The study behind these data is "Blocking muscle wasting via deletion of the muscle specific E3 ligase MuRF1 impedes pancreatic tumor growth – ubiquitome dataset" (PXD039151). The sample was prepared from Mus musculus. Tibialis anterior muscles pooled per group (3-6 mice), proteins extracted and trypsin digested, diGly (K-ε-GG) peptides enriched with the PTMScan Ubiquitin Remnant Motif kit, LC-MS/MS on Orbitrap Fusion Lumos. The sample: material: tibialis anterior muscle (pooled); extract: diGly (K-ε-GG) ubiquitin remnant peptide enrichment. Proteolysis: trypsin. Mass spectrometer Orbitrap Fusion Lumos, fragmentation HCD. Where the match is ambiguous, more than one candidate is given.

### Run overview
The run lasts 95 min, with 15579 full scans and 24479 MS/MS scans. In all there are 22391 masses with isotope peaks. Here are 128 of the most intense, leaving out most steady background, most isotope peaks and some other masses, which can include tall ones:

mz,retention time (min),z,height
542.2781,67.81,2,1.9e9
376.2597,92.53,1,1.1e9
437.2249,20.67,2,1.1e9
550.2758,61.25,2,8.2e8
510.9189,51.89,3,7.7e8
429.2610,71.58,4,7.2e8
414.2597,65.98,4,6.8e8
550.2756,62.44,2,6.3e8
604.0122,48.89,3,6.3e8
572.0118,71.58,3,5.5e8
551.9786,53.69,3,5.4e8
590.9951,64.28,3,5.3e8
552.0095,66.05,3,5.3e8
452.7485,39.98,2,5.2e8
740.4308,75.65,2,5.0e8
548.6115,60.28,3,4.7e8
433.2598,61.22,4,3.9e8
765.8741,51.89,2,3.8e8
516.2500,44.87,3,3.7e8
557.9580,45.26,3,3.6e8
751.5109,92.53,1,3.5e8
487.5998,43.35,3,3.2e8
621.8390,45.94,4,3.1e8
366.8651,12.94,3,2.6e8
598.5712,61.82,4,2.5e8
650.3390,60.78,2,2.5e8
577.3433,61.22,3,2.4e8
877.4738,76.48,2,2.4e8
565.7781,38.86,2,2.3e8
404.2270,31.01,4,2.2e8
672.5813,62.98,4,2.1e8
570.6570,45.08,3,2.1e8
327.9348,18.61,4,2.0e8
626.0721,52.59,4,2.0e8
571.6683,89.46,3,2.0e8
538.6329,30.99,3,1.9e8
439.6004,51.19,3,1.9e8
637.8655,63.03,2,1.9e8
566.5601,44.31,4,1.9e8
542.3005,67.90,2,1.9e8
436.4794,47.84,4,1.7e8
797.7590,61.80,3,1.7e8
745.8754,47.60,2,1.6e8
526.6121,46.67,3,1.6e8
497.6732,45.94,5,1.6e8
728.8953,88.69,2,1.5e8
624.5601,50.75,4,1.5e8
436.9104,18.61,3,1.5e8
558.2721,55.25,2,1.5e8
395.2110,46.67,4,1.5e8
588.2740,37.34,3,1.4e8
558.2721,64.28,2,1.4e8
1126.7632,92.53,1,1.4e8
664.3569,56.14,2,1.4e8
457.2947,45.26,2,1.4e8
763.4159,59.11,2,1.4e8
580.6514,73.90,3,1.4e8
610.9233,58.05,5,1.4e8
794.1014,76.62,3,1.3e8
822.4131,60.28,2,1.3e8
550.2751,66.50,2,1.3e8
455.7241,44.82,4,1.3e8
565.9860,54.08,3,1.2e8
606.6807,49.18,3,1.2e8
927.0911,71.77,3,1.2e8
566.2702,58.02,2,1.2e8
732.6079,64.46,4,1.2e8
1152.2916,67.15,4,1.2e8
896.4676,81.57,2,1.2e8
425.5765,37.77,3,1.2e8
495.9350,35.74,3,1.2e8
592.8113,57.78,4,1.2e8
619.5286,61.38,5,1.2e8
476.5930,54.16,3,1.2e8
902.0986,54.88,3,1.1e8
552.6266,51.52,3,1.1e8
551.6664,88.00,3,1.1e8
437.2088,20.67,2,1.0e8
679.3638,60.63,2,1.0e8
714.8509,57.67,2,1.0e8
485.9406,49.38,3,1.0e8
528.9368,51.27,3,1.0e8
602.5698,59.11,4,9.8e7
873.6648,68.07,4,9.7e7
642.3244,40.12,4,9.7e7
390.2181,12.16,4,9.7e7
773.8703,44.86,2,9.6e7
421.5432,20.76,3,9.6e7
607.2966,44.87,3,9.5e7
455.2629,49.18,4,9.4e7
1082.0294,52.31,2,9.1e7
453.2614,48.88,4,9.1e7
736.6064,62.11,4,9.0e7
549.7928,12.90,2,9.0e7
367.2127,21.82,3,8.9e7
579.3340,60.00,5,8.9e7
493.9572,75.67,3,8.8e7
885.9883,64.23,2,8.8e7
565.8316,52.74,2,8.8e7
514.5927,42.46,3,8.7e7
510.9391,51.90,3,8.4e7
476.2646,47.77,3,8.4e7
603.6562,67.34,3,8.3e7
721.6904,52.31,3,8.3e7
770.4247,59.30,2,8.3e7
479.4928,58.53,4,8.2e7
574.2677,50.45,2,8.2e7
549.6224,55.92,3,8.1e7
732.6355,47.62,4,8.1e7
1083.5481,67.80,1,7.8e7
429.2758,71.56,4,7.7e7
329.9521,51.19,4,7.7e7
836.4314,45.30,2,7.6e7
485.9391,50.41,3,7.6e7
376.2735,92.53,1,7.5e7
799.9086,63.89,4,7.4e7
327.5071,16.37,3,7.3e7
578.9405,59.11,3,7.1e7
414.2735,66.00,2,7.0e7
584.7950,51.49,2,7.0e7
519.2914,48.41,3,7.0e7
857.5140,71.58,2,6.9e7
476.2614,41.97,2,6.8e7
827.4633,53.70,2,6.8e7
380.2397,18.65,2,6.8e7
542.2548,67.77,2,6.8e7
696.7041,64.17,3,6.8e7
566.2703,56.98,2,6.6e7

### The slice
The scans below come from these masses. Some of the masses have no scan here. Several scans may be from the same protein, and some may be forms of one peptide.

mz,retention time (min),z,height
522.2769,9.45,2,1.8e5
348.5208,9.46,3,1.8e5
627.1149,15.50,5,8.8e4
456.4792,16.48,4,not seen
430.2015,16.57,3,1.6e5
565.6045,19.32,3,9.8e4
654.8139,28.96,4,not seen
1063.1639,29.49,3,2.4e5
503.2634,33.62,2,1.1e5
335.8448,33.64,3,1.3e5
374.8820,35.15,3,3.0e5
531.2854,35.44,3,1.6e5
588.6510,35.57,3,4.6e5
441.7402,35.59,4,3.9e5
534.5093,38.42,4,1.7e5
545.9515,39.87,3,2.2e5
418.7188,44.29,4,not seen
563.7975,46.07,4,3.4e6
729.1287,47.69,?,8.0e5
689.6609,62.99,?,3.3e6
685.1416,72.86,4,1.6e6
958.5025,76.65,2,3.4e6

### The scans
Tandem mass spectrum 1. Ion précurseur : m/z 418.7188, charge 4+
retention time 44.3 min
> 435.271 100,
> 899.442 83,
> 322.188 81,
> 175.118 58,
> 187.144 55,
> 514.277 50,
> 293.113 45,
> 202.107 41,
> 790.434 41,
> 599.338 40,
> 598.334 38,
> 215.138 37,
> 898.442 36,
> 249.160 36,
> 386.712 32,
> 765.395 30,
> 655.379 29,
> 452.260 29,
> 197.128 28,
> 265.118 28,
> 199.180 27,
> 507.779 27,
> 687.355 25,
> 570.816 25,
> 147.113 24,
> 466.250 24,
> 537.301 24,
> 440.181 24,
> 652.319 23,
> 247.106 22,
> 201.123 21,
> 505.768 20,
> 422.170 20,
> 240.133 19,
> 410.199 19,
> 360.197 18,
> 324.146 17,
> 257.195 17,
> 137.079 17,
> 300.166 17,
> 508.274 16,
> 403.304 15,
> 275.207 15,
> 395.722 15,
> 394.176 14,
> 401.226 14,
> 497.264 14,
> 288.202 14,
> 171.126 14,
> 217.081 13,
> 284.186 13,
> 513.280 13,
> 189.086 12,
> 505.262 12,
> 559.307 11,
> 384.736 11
Likeliest peptide: EYFLSEIEEEKKK
Confidence: near certain, 99%
Lower-ranked matches: none
Assigned peaks: [(147.113, "y1"), (257.195, "y2-18"), (265.118, "a2"), (275.207, "y2"), (293.113, "b2"), (322.188, "y5-18^2"), (386.712, "y6-18^2"), (395.722, "y6^2"), (403.304, "y3"), (422.170, "b3-18"), (440.181, "b3"), (452.260, "y7^2"), (507.779, "y8-18^2"), (508.274, "y8-17^2"), (790.434, "y6")]
Looks chimeric with: LLKGNEYIFR [z=3] - y1 175.118, y3 435.271, y4 598.334, b6 655.379, y7 898.442

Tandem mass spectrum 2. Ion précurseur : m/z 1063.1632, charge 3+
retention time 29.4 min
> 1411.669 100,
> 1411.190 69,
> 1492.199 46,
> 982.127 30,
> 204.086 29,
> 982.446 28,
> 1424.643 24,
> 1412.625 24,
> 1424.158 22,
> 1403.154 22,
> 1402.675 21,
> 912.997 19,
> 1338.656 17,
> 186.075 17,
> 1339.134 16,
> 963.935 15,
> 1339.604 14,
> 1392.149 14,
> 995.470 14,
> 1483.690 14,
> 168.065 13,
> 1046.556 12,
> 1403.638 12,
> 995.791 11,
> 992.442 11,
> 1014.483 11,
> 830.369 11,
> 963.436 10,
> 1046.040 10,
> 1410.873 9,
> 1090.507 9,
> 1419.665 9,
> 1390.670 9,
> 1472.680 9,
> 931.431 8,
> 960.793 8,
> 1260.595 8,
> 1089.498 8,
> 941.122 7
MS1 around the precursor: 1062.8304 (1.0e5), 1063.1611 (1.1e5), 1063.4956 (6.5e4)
Likeliest peptide: unknown

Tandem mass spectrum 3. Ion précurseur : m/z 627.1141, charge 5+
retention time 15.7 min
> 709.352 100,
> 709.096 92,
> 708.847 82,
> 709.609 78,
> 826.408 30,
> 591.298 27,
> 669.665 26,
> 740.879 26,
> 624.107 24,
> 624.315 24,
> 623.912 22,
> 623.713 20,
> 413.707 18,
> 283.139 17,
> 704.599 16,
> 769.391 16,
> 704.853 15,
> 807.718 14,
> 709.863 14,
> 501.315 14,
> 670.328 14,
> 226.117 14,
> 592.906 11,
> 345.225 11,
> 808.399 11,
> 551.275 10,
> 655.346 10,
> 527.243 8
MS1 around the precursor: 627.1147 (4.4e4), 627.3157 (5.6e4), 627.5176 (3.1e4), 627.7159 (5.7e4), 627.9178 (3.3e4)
Likeliest peptide: unassigned

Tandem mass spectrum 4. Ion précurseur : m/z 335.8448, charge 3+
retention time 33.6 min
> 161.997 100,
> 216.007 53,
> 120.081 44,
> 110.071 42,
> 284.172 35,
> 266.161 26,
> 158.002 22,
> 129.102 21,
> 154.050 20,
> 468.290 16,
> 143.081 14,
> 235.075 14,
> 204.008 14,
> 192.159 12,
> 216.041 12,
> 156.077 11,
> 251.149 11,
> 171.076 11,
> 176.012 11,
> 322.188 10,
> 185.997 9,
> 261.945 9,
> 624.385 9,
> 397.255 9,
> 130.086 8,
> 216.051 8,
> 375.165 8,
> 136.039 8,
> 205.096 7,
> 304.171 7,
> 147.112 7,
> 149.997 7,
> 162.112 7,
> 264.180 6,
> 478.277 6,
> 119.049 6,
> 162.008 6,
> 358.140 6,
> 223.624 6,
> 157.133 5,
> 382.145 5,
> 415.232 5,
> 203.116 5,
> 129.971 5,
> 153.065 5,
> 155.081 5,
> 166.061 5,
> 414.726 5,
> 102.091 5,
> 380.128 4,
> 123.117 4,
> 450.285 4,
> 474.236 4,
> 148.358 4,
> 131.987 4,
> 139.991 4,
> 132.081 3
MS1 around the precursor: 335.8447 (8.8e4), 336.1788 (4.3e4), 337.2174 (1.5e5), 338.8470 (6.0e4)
Likeliest peptide: SM(ox)FGVAIHK
Confidence: near certain, 99%
Lower-ranked matches: none
Assigned peaks: [(110.071, "Imm-H"), (120.081, "Imm-F"), (129.102, "y1-18"), (130.086, "y1-17"), (147.112, "y1"), (171.076, "b2-64"), (235.075, "b2"), (266.161, "y2-18"), (284.172, "y2"), (322.188, "internal AIH"), (375.165, "b4-64"), (382.145, "b3"), (397.255, "y3"), (450.285, "y4-18"), (468.290, "y4"), (474.236, "b5-64"), (624.385, "y6")]

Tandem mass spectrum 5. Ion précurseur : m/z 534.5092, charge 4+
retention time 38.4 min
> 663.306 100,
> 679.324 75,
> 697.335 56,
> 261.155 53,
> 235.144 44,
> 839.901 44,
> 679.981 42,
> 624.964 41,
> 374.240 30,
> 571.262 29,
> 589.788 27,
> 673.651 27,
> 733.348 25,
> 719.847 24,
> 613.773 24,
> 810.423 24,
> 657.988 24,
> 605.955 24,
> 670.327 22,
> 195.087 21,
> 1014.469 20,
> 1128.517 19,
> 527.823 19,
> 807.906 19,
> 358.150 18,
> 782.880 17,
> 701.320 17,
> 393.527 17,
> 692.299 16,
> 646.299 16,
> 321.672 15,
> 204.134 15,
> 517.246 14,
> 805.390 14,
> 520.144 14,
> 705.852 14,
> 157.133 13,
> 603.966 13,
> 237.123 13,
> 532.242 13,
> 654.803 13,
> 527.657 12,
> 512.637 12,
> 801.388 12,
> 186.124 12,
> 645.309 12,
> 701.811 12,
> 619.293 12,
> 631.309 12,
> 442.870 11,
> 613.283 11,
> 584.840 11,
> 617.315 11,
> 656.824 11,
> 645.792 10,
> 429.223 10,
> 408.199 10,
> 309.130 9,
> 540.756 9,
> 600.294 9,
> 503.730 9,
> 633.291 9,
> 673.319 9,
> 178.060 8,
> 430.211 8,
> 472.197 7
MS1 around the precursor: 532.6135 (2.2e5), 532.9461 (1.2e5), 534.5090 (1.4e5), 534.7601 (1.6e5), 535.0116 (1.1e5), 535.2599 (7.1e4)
Likeliest peptide: VYGHNVISHNGM(ox)IYC(cam)LGGK
Confidence: near certain, 99%
Lower-ranked matches: none
Assigned peaks: [(186.124, "y2-18"), (195.087, "internal GH"), (204.134, "y2"), (235.144, "a2"), (261.155, "y3"), (309.130, "internal GHN"), (358.150, "internal YGH"), (374.240, "y4"), (393.527, "b11^3"), (408.199, "internal GHNV"), (472.197, "internal YGHN"), (517.246, "y5-17"), (571.262, "b5"), (589.788, "b11^2"), (605.955, "y16^3"), (624.964, "y17^3"), (633.291, "y11^2"), (663.306, "b12^2"), (670.327, "b6"), (679.324, "y18^3"), (697.335, "y6"), (719.847, "b13^2"), (733.348, "y13^2"), (782.880, "y14^2"), (801.388, "b14^2"), (807.906, "y15-64^2"), (810.423, "y7"), (839.901, "y15^2"), (1014.469, "y9"), (1128.517, "y10")]

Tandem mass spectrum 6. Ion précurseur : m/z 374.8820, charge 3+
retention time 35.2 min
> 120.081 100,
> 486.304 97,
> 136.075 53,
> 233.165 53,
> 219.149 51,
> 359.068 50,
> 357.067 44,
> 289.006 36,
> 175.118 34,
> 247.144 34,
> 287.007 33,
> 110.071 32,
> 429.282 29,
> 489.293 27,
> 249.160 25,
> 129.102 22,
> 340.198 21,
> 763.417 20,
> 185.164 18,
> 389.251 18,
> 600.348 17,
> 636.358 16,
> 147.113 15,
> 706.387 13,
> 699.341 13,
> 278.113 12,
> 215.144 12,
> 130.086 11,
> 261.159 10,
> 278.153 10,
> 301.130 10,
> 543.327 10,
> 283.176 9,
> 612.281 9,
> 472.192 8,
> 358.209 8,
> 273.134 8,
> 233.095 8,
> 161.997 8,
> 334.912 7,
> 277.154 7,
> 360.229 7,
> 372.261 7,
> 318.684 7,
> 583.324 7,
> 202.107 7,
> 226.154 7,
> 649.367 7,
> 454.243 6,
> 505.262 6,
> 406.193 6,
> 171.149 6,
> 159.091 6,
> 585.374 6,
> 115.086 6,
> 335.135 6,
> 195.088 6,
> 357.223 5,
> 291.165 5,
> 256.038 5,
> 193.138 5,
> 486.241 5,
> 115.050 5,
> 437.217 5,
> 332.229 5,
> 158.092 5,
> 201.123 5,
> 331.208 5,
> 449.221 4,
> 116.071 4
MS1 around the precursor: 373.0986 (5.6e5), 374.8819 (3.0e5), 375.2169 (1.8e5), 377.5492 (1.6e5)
Likeliest peptide: VFIYNPK(gg)K
Confidence: near certain, 99%
Lower-ranked matches: none
Assigned peaks: [(120.081, "Imm-F"), (129.102, "y1-18"), (130.086, "y1-17"), (136.075, "Imm-Y"), (147.113, "y1"), (219.149, "a2"), (247.144, "b2"), (360.229, "b3"), (389.251, "y2"), (454.243, "internal NPK(gg)"), (486.304, "y3"), (583.324, "y4-17"), (600.348, "y4"), (763.417, "y5")]

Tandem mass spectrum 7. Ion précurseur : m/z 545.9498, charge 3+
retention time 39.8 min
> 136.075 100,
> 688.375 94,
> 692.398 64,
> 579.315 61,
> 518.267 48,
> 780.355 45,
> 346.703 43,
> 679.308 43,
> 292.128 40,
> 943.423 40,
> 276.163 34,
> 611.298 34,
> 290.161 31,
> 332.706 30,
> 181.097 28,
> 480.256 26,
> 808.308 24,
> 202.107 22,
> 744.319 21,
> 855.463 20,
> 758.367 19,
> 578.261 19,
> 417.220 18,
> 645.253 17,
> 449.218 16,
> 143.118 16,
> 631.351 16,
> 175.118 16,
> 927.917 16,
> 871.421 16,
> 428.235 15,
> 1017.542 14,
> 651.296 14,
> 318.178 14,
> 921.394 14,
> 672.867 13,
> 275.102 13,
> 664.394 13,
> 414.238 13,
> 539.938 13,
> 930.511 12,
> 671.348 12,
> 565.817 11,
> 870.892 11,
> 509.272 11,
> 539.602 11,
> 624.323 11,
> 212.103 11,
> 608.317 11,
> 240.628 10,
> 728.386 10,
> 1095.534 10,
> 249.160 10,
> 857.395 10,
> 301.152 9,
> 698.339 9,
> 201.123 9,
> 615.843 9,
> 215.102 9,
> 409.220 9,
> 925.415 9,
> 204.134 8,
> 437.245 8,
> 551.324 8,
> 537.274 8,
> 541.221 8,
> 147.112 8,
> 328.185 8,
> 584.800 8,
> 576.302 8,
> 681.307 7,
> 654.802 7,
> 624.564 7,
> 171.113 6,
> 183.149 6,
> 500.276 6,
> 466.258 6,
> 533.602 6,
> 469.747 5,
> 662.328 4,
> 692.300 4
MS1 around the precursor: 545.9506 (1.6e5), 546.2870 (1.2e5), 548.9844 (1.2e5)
Likeliest peptide: YQVDLSK(gg)GLTNQR
Confidence: very likely, 90%
Lower-ranked matches: none
Assigned peaks: [(136.075, "Imm-Y"), (175.118, "y1"), (275.102, "b2-17"), (292.128, "b2"), (328.185, "internal VDL"), (417.220, "y3"), (509.272, "y8^2"), (518.267, "y4"), (565.817, "y9^2"), (631.351, "y5"), (671.348, "y6-17"), (672.867, "y11^2"), (688.375, "y6"), (728.386, "y12-17^2"), (930.511, "y7"), (1017.542, "y8")]
Looks chimeric with: HRWVIYTTEMNGK [z=3] - y1 147.112, y2 204.134, y3 318.178, y4 449.218, y5 578.261, b4 579.315, y6 679.308, b5 692.398, y7 780.355, b6 855.463, y8 943.423

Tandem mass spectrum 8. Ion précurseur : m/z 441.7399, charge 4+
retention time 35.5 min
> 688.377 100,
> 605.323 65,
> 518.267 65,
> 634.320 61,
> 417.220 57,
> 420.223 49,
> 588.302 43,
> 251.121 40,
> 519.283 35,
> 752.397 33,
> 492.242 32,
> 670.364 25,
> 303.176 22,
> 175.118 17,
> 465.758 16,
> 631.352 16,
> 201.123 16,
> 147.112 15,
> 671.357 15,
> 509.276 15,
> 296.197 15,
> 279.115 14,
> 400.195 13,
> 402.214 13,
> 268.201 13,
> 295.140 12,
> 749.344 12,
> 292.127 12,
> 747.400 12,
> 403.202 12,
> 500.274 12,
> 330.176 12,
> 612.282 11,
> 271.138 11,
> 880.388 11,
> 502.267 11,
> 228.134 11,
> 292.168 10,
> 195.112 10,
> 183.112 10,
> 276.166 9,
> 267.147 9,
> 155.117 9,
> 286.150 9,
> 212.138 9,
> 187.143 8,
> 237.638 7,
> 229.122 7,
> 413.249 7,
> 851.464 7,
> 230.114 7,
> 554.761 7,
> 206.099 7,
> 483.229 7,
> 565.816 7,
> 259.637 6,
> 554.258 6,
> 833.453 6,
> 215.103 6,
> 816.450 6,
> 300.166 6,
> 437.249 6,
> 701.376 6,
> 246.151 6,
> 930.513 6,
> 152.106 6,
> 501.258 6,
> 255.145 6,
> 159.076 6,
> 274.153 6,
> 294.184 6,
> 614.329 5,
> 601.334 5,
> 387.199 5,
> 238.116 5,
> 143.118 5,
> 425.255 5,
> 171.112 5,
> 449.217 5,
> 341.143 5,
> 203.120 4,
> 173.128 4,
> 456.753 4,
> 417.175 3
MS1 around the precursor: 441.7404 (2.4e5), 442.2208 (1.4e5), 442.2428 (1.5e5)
Relative to scan 7, this peptide measures about 128.10 Da heavier. Shared peaks include scan 7's y1, y3, y4, y5, y6, y7, y8^2 and y9^2. Moved by the same mass: that scan's b2 to 420.223 (b3 here).
Likeliest peptide: KYQVDLSK(gg)GLTNQR
Confidence: near certain, 99%
Lower-ranked matches: none
Assigned peaks: [(143.118, "internal GL-28"), (171.112, "internal GL"), (173.128, "internal LS-28"), (175.118, "y1"), (183.112, "internal LS-18"), (201.123, "internal LS"), (215.103, "internal VD"), (228.134, "internal QV"), (251.121, "y4-17^2"), (259.637, "y4^2"), (274.153, "b2-18"), (286.150, "y2-17"), (292.127, "internal YQ"), (292.168, "b2"), (300.166, "internal K(gg)G"), (303.176, "y2"), (330.176, "internal SK(gg)"), (387.199, "internal SK(gg)G"), (400.195, "y3-17"), (402.214, "b3-18"), (403.202, "b3-17"), (413.249, "internal K(gg)GL"), (417.220, "y3"), (420.223, "b3"), (456.753, "y7-18^2"), (465.758, "y7^2"), (500.274, "y8-18^2"), (502.267, "b4-17"), (509.276, "y8^2"), (518.267, "y4"), (519.283, "b4"), (565.816, "y9^2"), (614.329, "y5-17"), (631.352, "y5"), (634.320, "b5"), (670.364, "y6-18"), (671.357, "y6-17"), (688.377, "y6"), (747.400, "b6"), (930.513, "y7")]

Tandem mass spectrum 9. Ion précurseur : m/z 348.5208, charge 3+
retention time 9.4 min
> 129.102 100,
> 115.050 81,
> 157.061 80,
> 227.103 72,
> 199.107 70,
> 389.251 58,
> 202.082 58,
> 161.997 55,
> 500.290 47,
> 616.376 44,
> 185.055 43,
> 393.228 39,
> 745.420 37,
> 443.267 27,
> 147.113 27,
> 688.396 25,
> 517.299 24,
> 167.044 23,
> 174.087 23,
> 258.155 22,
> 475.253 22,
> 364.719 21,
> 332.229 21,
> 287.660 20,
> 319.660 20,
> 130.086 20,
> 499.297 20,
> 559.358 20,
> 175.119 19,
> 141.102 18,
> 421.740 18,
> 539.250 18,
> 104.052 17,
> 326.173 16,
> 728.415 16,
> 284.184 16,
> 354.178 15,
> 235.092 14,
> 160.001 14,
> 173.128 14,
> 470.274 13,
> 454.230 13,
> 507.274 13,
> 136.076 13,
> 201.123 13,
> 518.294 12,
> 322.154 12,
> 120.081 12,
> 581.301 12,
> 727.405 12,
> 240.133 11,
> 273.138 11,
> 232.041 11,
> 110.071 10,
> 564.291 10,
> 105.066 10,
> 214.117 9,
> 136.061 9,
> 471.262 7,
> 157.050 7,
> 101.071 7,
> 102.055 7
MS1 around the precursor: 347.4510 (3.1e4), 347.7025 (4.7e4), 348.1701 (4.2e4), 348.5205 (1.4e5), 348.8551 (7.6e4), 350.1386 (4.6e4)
Likeliest peptide: SNPEVQK(gg)K
Confidence: near certain, 99%
Lower-ranked matches: none
Assigned peaks: [(101.071, "Imm-Q"), (102.055, "Imm-E"), (129.102, "y1-18"), (130.086, "y1-17"), (147.113, "y1"), (174.087, "a2"), (185.055, "b2-17"), (202.082, "b2"), (326.173, "internal PEV"), (389.251, "y2"), (421.740, "y6^2"), (454.230, "internal PEVQ"), (470.274, "internal VQK(gg)"), (499.297, "y3-18"), (616.376, "y4"), (727.405, "y5-18"), (745.420, "y5")]

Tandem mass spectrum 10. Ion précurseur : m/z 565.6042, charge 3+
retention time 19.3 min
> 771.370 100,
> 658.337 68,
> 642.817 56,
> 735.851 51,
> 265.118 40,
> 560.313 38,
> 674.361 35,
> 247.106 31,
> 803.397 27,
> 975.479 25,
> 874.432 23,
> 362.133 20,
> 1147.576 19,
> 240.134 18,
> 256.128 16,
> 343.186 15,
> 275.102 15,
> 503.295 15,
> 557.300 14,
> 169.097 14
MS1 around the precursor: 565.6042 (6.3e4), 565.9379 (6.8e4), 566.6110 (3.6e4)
Likeliest peptide: EYSPAATTAENGGGK(gg)K
Confidence: near certain, 98%
Lower-ranked matches: none
Assigned peaks: [(169.097, "internal PA"), (240.134, "internal PAA"), (256.128, "internal SPA"), (265.118, "a2"), (275.102, "b2-18"), (362.133, "b3-18"), (503.295, "y4"), (560.313, "y5"), (658.337, "y13^2"), (674.361, "y6"), (803.397, "y7"), (874.432, "y8"), (975.479, "y9"), (1147.576, "y11")]

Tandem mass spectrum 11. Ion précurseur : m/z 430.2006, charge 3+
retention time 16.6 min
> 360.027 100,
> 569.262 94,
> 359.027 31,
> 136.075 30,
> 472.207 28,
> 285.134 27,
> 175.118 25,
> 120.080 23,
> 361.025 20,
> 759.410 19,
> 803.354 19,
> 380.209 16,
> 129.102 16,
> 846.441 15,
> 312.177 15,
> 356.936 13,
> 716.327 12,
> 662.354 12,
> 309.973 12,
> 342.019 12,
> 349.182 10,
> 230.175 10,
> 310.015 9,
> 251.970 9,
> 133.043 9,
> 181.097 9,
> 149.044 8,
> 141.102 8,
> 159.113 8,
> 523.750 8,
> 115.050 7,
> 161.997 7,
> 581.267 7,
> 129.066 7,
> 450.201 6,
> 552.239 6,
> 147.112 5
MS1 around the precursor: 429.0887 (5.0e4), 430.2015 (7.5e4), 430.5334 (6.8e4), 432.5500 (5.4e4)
Likeliest peptide: AGDK(gg)SFPC(cam)HR
Confidence: near certain, 99%
Lower-ranked matches: none
Assigned peaks: [(120.080, "Imm-F"), (129.066, "b2"), (133.043, "Imm-C(cam)"), (175.118, "y1"), (285.134, "y4^2"), (312.177, "y2"), (472.207, "y3"), (552.239, "y4-17"), (569.262, "y4"), (716.327, "y5"), (803.354, "y6")]

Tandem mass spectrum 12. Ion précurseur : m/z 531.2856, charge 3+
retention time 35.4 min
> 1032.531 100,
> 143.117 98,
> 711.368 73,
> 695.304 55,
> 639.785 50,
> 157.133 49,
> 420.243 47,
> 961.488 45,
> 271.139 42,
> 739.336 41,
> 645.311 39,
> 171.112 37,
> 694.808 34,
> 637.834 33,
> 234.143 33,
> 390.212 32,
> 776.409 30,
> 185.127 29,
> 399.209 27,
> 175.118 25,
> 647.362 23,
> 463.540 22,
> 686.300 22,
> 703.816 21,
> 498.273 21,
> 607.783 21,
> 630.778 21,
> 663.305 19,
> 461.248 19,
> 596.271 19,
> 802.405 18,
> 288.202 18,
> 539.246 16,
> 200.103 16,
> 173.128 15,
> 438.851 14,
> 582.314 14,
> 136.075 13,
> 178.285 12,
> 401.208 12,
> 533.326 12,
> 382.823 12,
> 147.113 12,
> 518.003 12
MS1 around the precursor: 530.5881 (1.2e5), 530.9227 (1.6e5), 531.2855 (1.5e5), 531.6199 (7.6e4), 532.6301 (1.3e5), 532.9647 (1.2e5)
Likeliest peptide: AVFK(gg)AGQENISVSK
Confidence: near certain, 99%
Lower-ranked matches: none
Assigned peaks: [(143.117, "a2"), (147.113, "y1"), (171.112, "b2"), (234.143, "y2"), (390.212, "internal FK(gg)"), (420.243, "y4"), (461.248, "internal FK(gg)A"), (533.326, "y5"), (637.834, "y11^2"), (647.362, "y6"), (711.368, "y12^2"), (776.409, "y7"), (961.488, "y9"), (1032.531, "y10")]

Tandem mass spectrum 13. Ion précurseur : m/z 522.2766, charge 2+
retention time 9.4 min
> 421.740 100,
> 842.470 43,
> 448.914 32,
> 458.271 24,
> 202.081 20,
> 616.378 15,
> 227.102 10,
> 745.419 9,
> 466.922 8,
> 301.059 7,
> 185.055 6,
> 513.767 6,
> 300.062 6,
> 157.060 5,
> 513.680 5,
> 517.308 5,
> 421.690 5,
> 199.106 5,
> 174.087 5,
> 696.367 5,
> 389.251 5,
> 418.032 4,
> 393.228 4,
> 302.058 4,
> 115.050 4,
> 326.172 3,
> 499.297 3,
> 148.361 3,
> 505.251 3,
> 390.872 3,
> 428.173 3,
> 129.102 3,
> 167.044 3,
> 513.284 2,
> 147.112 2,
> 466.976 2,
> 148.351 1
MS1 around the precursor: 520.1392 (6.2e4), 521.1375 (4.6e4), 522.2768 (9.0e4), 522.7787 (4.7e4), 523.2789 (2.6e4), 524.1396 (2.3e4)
The same neutral mass as scan 9, at another charge and at about the same time. Recurring here: scan 9's b2, y1, y2, y4, y5 and y6^2.
Likeliest peptide: SNPEVQK(gg)K
Confidence: near certain, 99%
Lower-ranked matches: none
Assigned peaks: [(129.102, "y1-18"), (147.112, "y1"), (174.087, "a2"), (185.055, "b2-17"), (199.106, "internal PE-28"), (202.081, "b2"), (227.102, "internal PE"), (326.172, "internal PEV"), (389.251, "y2"), (421.740, "y6^2"), (428.173, "b4"), (499.297, "y3-18"), (513.767, "precursor-17^2"), (517.308, "y3"), (616.378, "y4"), (696.367, "internal PEVQK(gg)"), (745.419, "y5"), (842.470, "y6")]

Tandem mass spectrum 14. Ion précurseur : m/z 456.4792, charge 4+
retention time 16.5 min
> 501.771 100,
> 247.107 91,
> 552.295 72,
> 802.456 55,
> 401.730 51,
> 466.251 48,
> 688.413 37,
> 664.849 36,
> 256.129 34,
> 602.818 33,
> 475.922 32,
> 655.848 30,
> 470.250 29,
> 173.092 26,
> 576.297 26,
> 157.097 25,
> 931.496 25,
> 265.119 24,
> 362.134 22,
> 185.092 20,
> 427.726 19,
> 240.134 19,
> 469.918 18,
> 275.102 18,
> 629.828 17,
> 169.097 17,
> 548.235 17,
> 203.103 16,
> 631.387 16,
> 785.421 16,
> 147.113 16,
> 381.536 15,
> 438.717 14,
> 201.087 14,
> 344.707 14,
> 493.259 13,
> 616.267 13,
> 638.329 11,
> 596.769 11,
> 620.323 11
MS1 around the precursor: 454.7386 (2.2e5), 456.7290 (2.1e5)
Against scan 10, this peptide measures about 128.10 Da heavier. Shifted by that mass: scan 10's y4 to 631.387 (y5 here), y5 to 688.413 (y6 here), y6 to 802.456 (y7 here), y7 to 931.496 (y8 here).
Likeliest peptide: EYSPAATTAENGGGK(gg)KK
Confidence: toss-up, 55%
Lower-ranked matches: EYSPAATTAENGGGKK(gg)K - long shot, 35%; EYSPAATTAENGGGKKK(gg) - long shot, 5%
These differ only in where the modification sits.
Assigned peaks under the best match: [(147.113, "y1"), (157.097, "internal SP-28"), (169.097, "internal PA"), (173.092, "internal AT"), (185.092, "internal SP"), (201.087, "internal AE"), (203.103, "internal TT"), (240.134, "internal PAA"), (256.129, "internal SPA"), (265.119, "a2"), (275.102, "b2-18"), (344.707, "y6^2"), (362.134, "b3-18"), (401.730, "y7^2"), (466.251, "y8^2"), (493.259, "y9-17^2"), (501.771, "y9^2"), (548.235, "b5"), (552.295, "y10^2"), (602.818, "y11^2"), (629.828, "y12-17^2"), (631.387, "y5"), (638.329, "y12^2"), (664.849, "y13-18^2"), (688.413, "y6"), (785.421, "y7-17"), (802.456, "y7"), (931.496, "y8")]

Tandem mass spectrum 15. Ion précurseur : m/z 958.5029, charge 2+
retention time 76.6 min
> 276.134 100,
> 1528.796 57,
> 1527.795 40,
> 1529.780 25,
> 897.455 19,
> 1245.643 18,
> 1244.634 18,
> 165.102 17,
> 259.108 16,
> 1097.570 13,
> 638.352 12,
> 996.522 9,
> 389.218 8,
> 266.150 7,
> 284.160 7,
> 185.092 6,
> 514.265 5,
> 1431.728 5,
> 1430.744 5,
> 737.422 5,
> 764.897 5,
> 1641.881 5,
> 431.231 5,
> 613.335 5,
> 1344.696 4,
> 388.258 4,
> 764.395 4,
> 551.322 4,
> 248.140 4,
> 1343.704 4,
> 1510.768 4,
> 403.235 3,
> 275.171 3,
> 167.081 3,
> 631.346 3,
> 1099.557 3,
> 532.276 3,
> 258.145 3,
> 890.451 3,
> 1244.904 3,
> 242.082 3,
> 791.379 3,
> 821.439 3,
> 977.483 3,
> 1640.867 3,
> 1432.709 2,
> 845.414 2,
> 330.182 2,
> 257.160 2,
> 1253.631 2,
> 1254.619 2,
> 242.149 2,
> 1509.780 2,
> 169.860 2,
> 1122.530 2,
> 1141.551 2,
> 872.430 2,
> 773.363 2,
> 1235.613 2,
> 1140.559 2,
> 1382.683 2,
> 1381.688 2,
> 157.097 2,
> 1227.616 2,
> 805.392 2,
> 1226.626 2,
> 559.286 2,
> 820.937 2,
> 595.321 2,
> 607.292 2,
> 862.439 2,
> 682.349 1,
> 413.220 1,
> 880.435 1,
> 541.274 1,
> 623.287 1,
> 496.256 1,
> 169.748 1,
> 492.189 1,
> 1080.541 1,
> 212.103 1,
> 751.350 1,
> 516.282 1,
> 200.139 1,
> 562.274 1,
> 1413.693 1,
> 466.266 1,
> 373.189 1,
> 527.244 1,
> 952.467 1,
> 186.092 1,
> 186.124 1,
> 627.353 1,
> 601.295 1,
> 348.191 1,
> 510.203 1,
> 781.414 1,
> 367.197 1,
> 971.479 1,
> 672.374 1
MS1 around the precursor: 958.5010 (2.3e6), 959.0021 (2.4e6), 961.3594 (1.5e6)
Likeliest peptide: FQIPSVFTVC(cam)VSYLQK
Confidence: near certain, 99%
Lower-ranked matches: none
Assigned peaks: [(157.097, "internal PS-28"), (167.081, "internal PS-18"), (185.092, "internal PS"), (242.149, "internal QI"), (248.140, "a2"), (257.160, "y2-18"), (258.145, "y2-17"), (259.108, "b2-17"), (266.150, "internal PSV-18"), (275.171, "y2"), (276.134, "b2"), (284.160, "internal PSV"), (330.182, "internal VFT-18"), (348.191, "internal VFT"), (388.258, "y3"), (389.218, "b3"), (431.231, "internal PSVF"), (510.203, "internal C(cam)VSY"), (532.276, "internal PSVFT"), (551.322, "y4"), (631.346, "internal PSVFTV"), (638.352, "y5"), (672.374, "b6"), (737.422, "y6"), (764.395, "y13^2"), (764.897, "y13^2+i"), (820.937, "y14^2"), (821.439, "y14^2+i"), (880.435, "y7-17"), (897.455, "y7"), (996.522, "y8"), (1080.541, "y9-17"), (1097.570, "y9"), (1226.626, "y10-18"), (1227.616, "y10-17"), (1244.634, "y10"), (1245.643, "y10+i"), (1343.704, "y11"), (1344.696, "y11+i"), (1413.693, "y12-17"), (1430.744, "y12"), (1509.780, "y13-18"), (1527.795, "y13"), (1528.796, "y13+i"), (1640.867, "y14"), (1641.881, "y14+i")]

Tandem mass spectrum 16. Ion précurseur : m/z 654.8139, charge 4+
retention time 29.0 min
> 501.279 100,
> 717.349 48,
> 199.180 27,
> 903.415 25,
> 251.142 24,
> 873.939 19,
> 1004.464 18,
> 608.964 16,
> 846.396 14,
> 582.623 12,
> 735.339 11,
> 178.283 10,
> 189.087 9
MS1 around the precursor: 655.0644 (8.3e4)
Likeliest peptide: IISSHGC(cam)K(gg)VDNSSLTGESEPQTR
Confidence: toss-up, 60%
Lower-ranked matches: none
Assigned peaks: [(199.180, "a2"), (251.142, "y4^2"), (501.279, "y4"), (717.349, "y6"), (846.396, "y7"), (903.415, "y8"), (1004.464, "y9")]

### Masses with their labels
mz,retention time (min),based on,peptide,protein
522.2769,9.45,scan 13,SNPEVQK(gg)K,Klhl41
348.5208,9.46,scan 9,SNPEVQK(gg)K,Klhl41
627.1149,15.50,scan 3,unassigned,-
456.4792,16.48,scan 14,EYSPAATTAENGGGK(gg)KK (site uncertain),Atp1a2
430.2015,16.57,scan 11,AGDK(gg)SFPC(cam)HR,Klhl41
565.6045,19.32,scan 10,EYSPAATTAENGGGK(gg)K,Atp1a2
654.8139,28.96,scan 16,IISSHGC(cam)K(gg)VDNSSLTGESEPQTR (uncertain),"Atp1a2, if the peptide is right"
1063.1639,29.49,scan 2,unassigned,-
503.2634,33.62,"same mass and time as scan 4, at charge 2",SM(ox)FGVAIHK,Klhl41
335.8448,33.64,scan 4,SM(ox)FGVAIHK,Klhl41
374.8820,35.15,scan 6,VFIYNPK(gg)K,Klhl41
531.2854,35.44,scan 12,AVFK(gg)AGQENISVSK,Atp1a2
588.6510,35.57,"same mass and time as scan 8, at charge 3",KYQVDLSK(gg)GLTNQR,Atp1a2
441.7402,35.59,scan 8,KYQVDLSK(gg)GLTNQR,Atp1a2
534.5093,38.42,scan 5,VYGHNVISHNGM(ox)IYC(cam)LGGK,Klhl41
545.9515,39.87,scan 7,YQVDLSK(gg)GLTNQR,Atp1a2
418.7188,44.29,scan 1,EYFLSEIEEEKKK,Klhl41
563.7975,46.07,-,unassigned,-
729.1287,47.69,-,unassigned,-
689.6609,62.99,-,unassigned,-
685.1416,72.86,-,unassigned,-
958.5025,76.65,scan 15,FQIPSVFTVC(cam)VSYLQK,Klhl41

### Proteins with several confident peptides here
- Scans 1, 4, 5, 6, 9, 11, 13 and 15: 7 peptides of Kelch-like protein 41 (Klhl41, A2AUC9). These scans cover residues 39-48, 60-72, 113-128, 244-251, 437-455, 465-472 and 486-494 of its 606 residues.
- Scans 7, 8, 10, 12 and 14: 5 peptides of Sodium/potassium-transporting ATPase subunit alpha-2 (Atp1a2, Q6PIE5). These scans cover residues 8-24, 52-65 and 429-442 of its 1020 residues. Scan 16 may belong here too.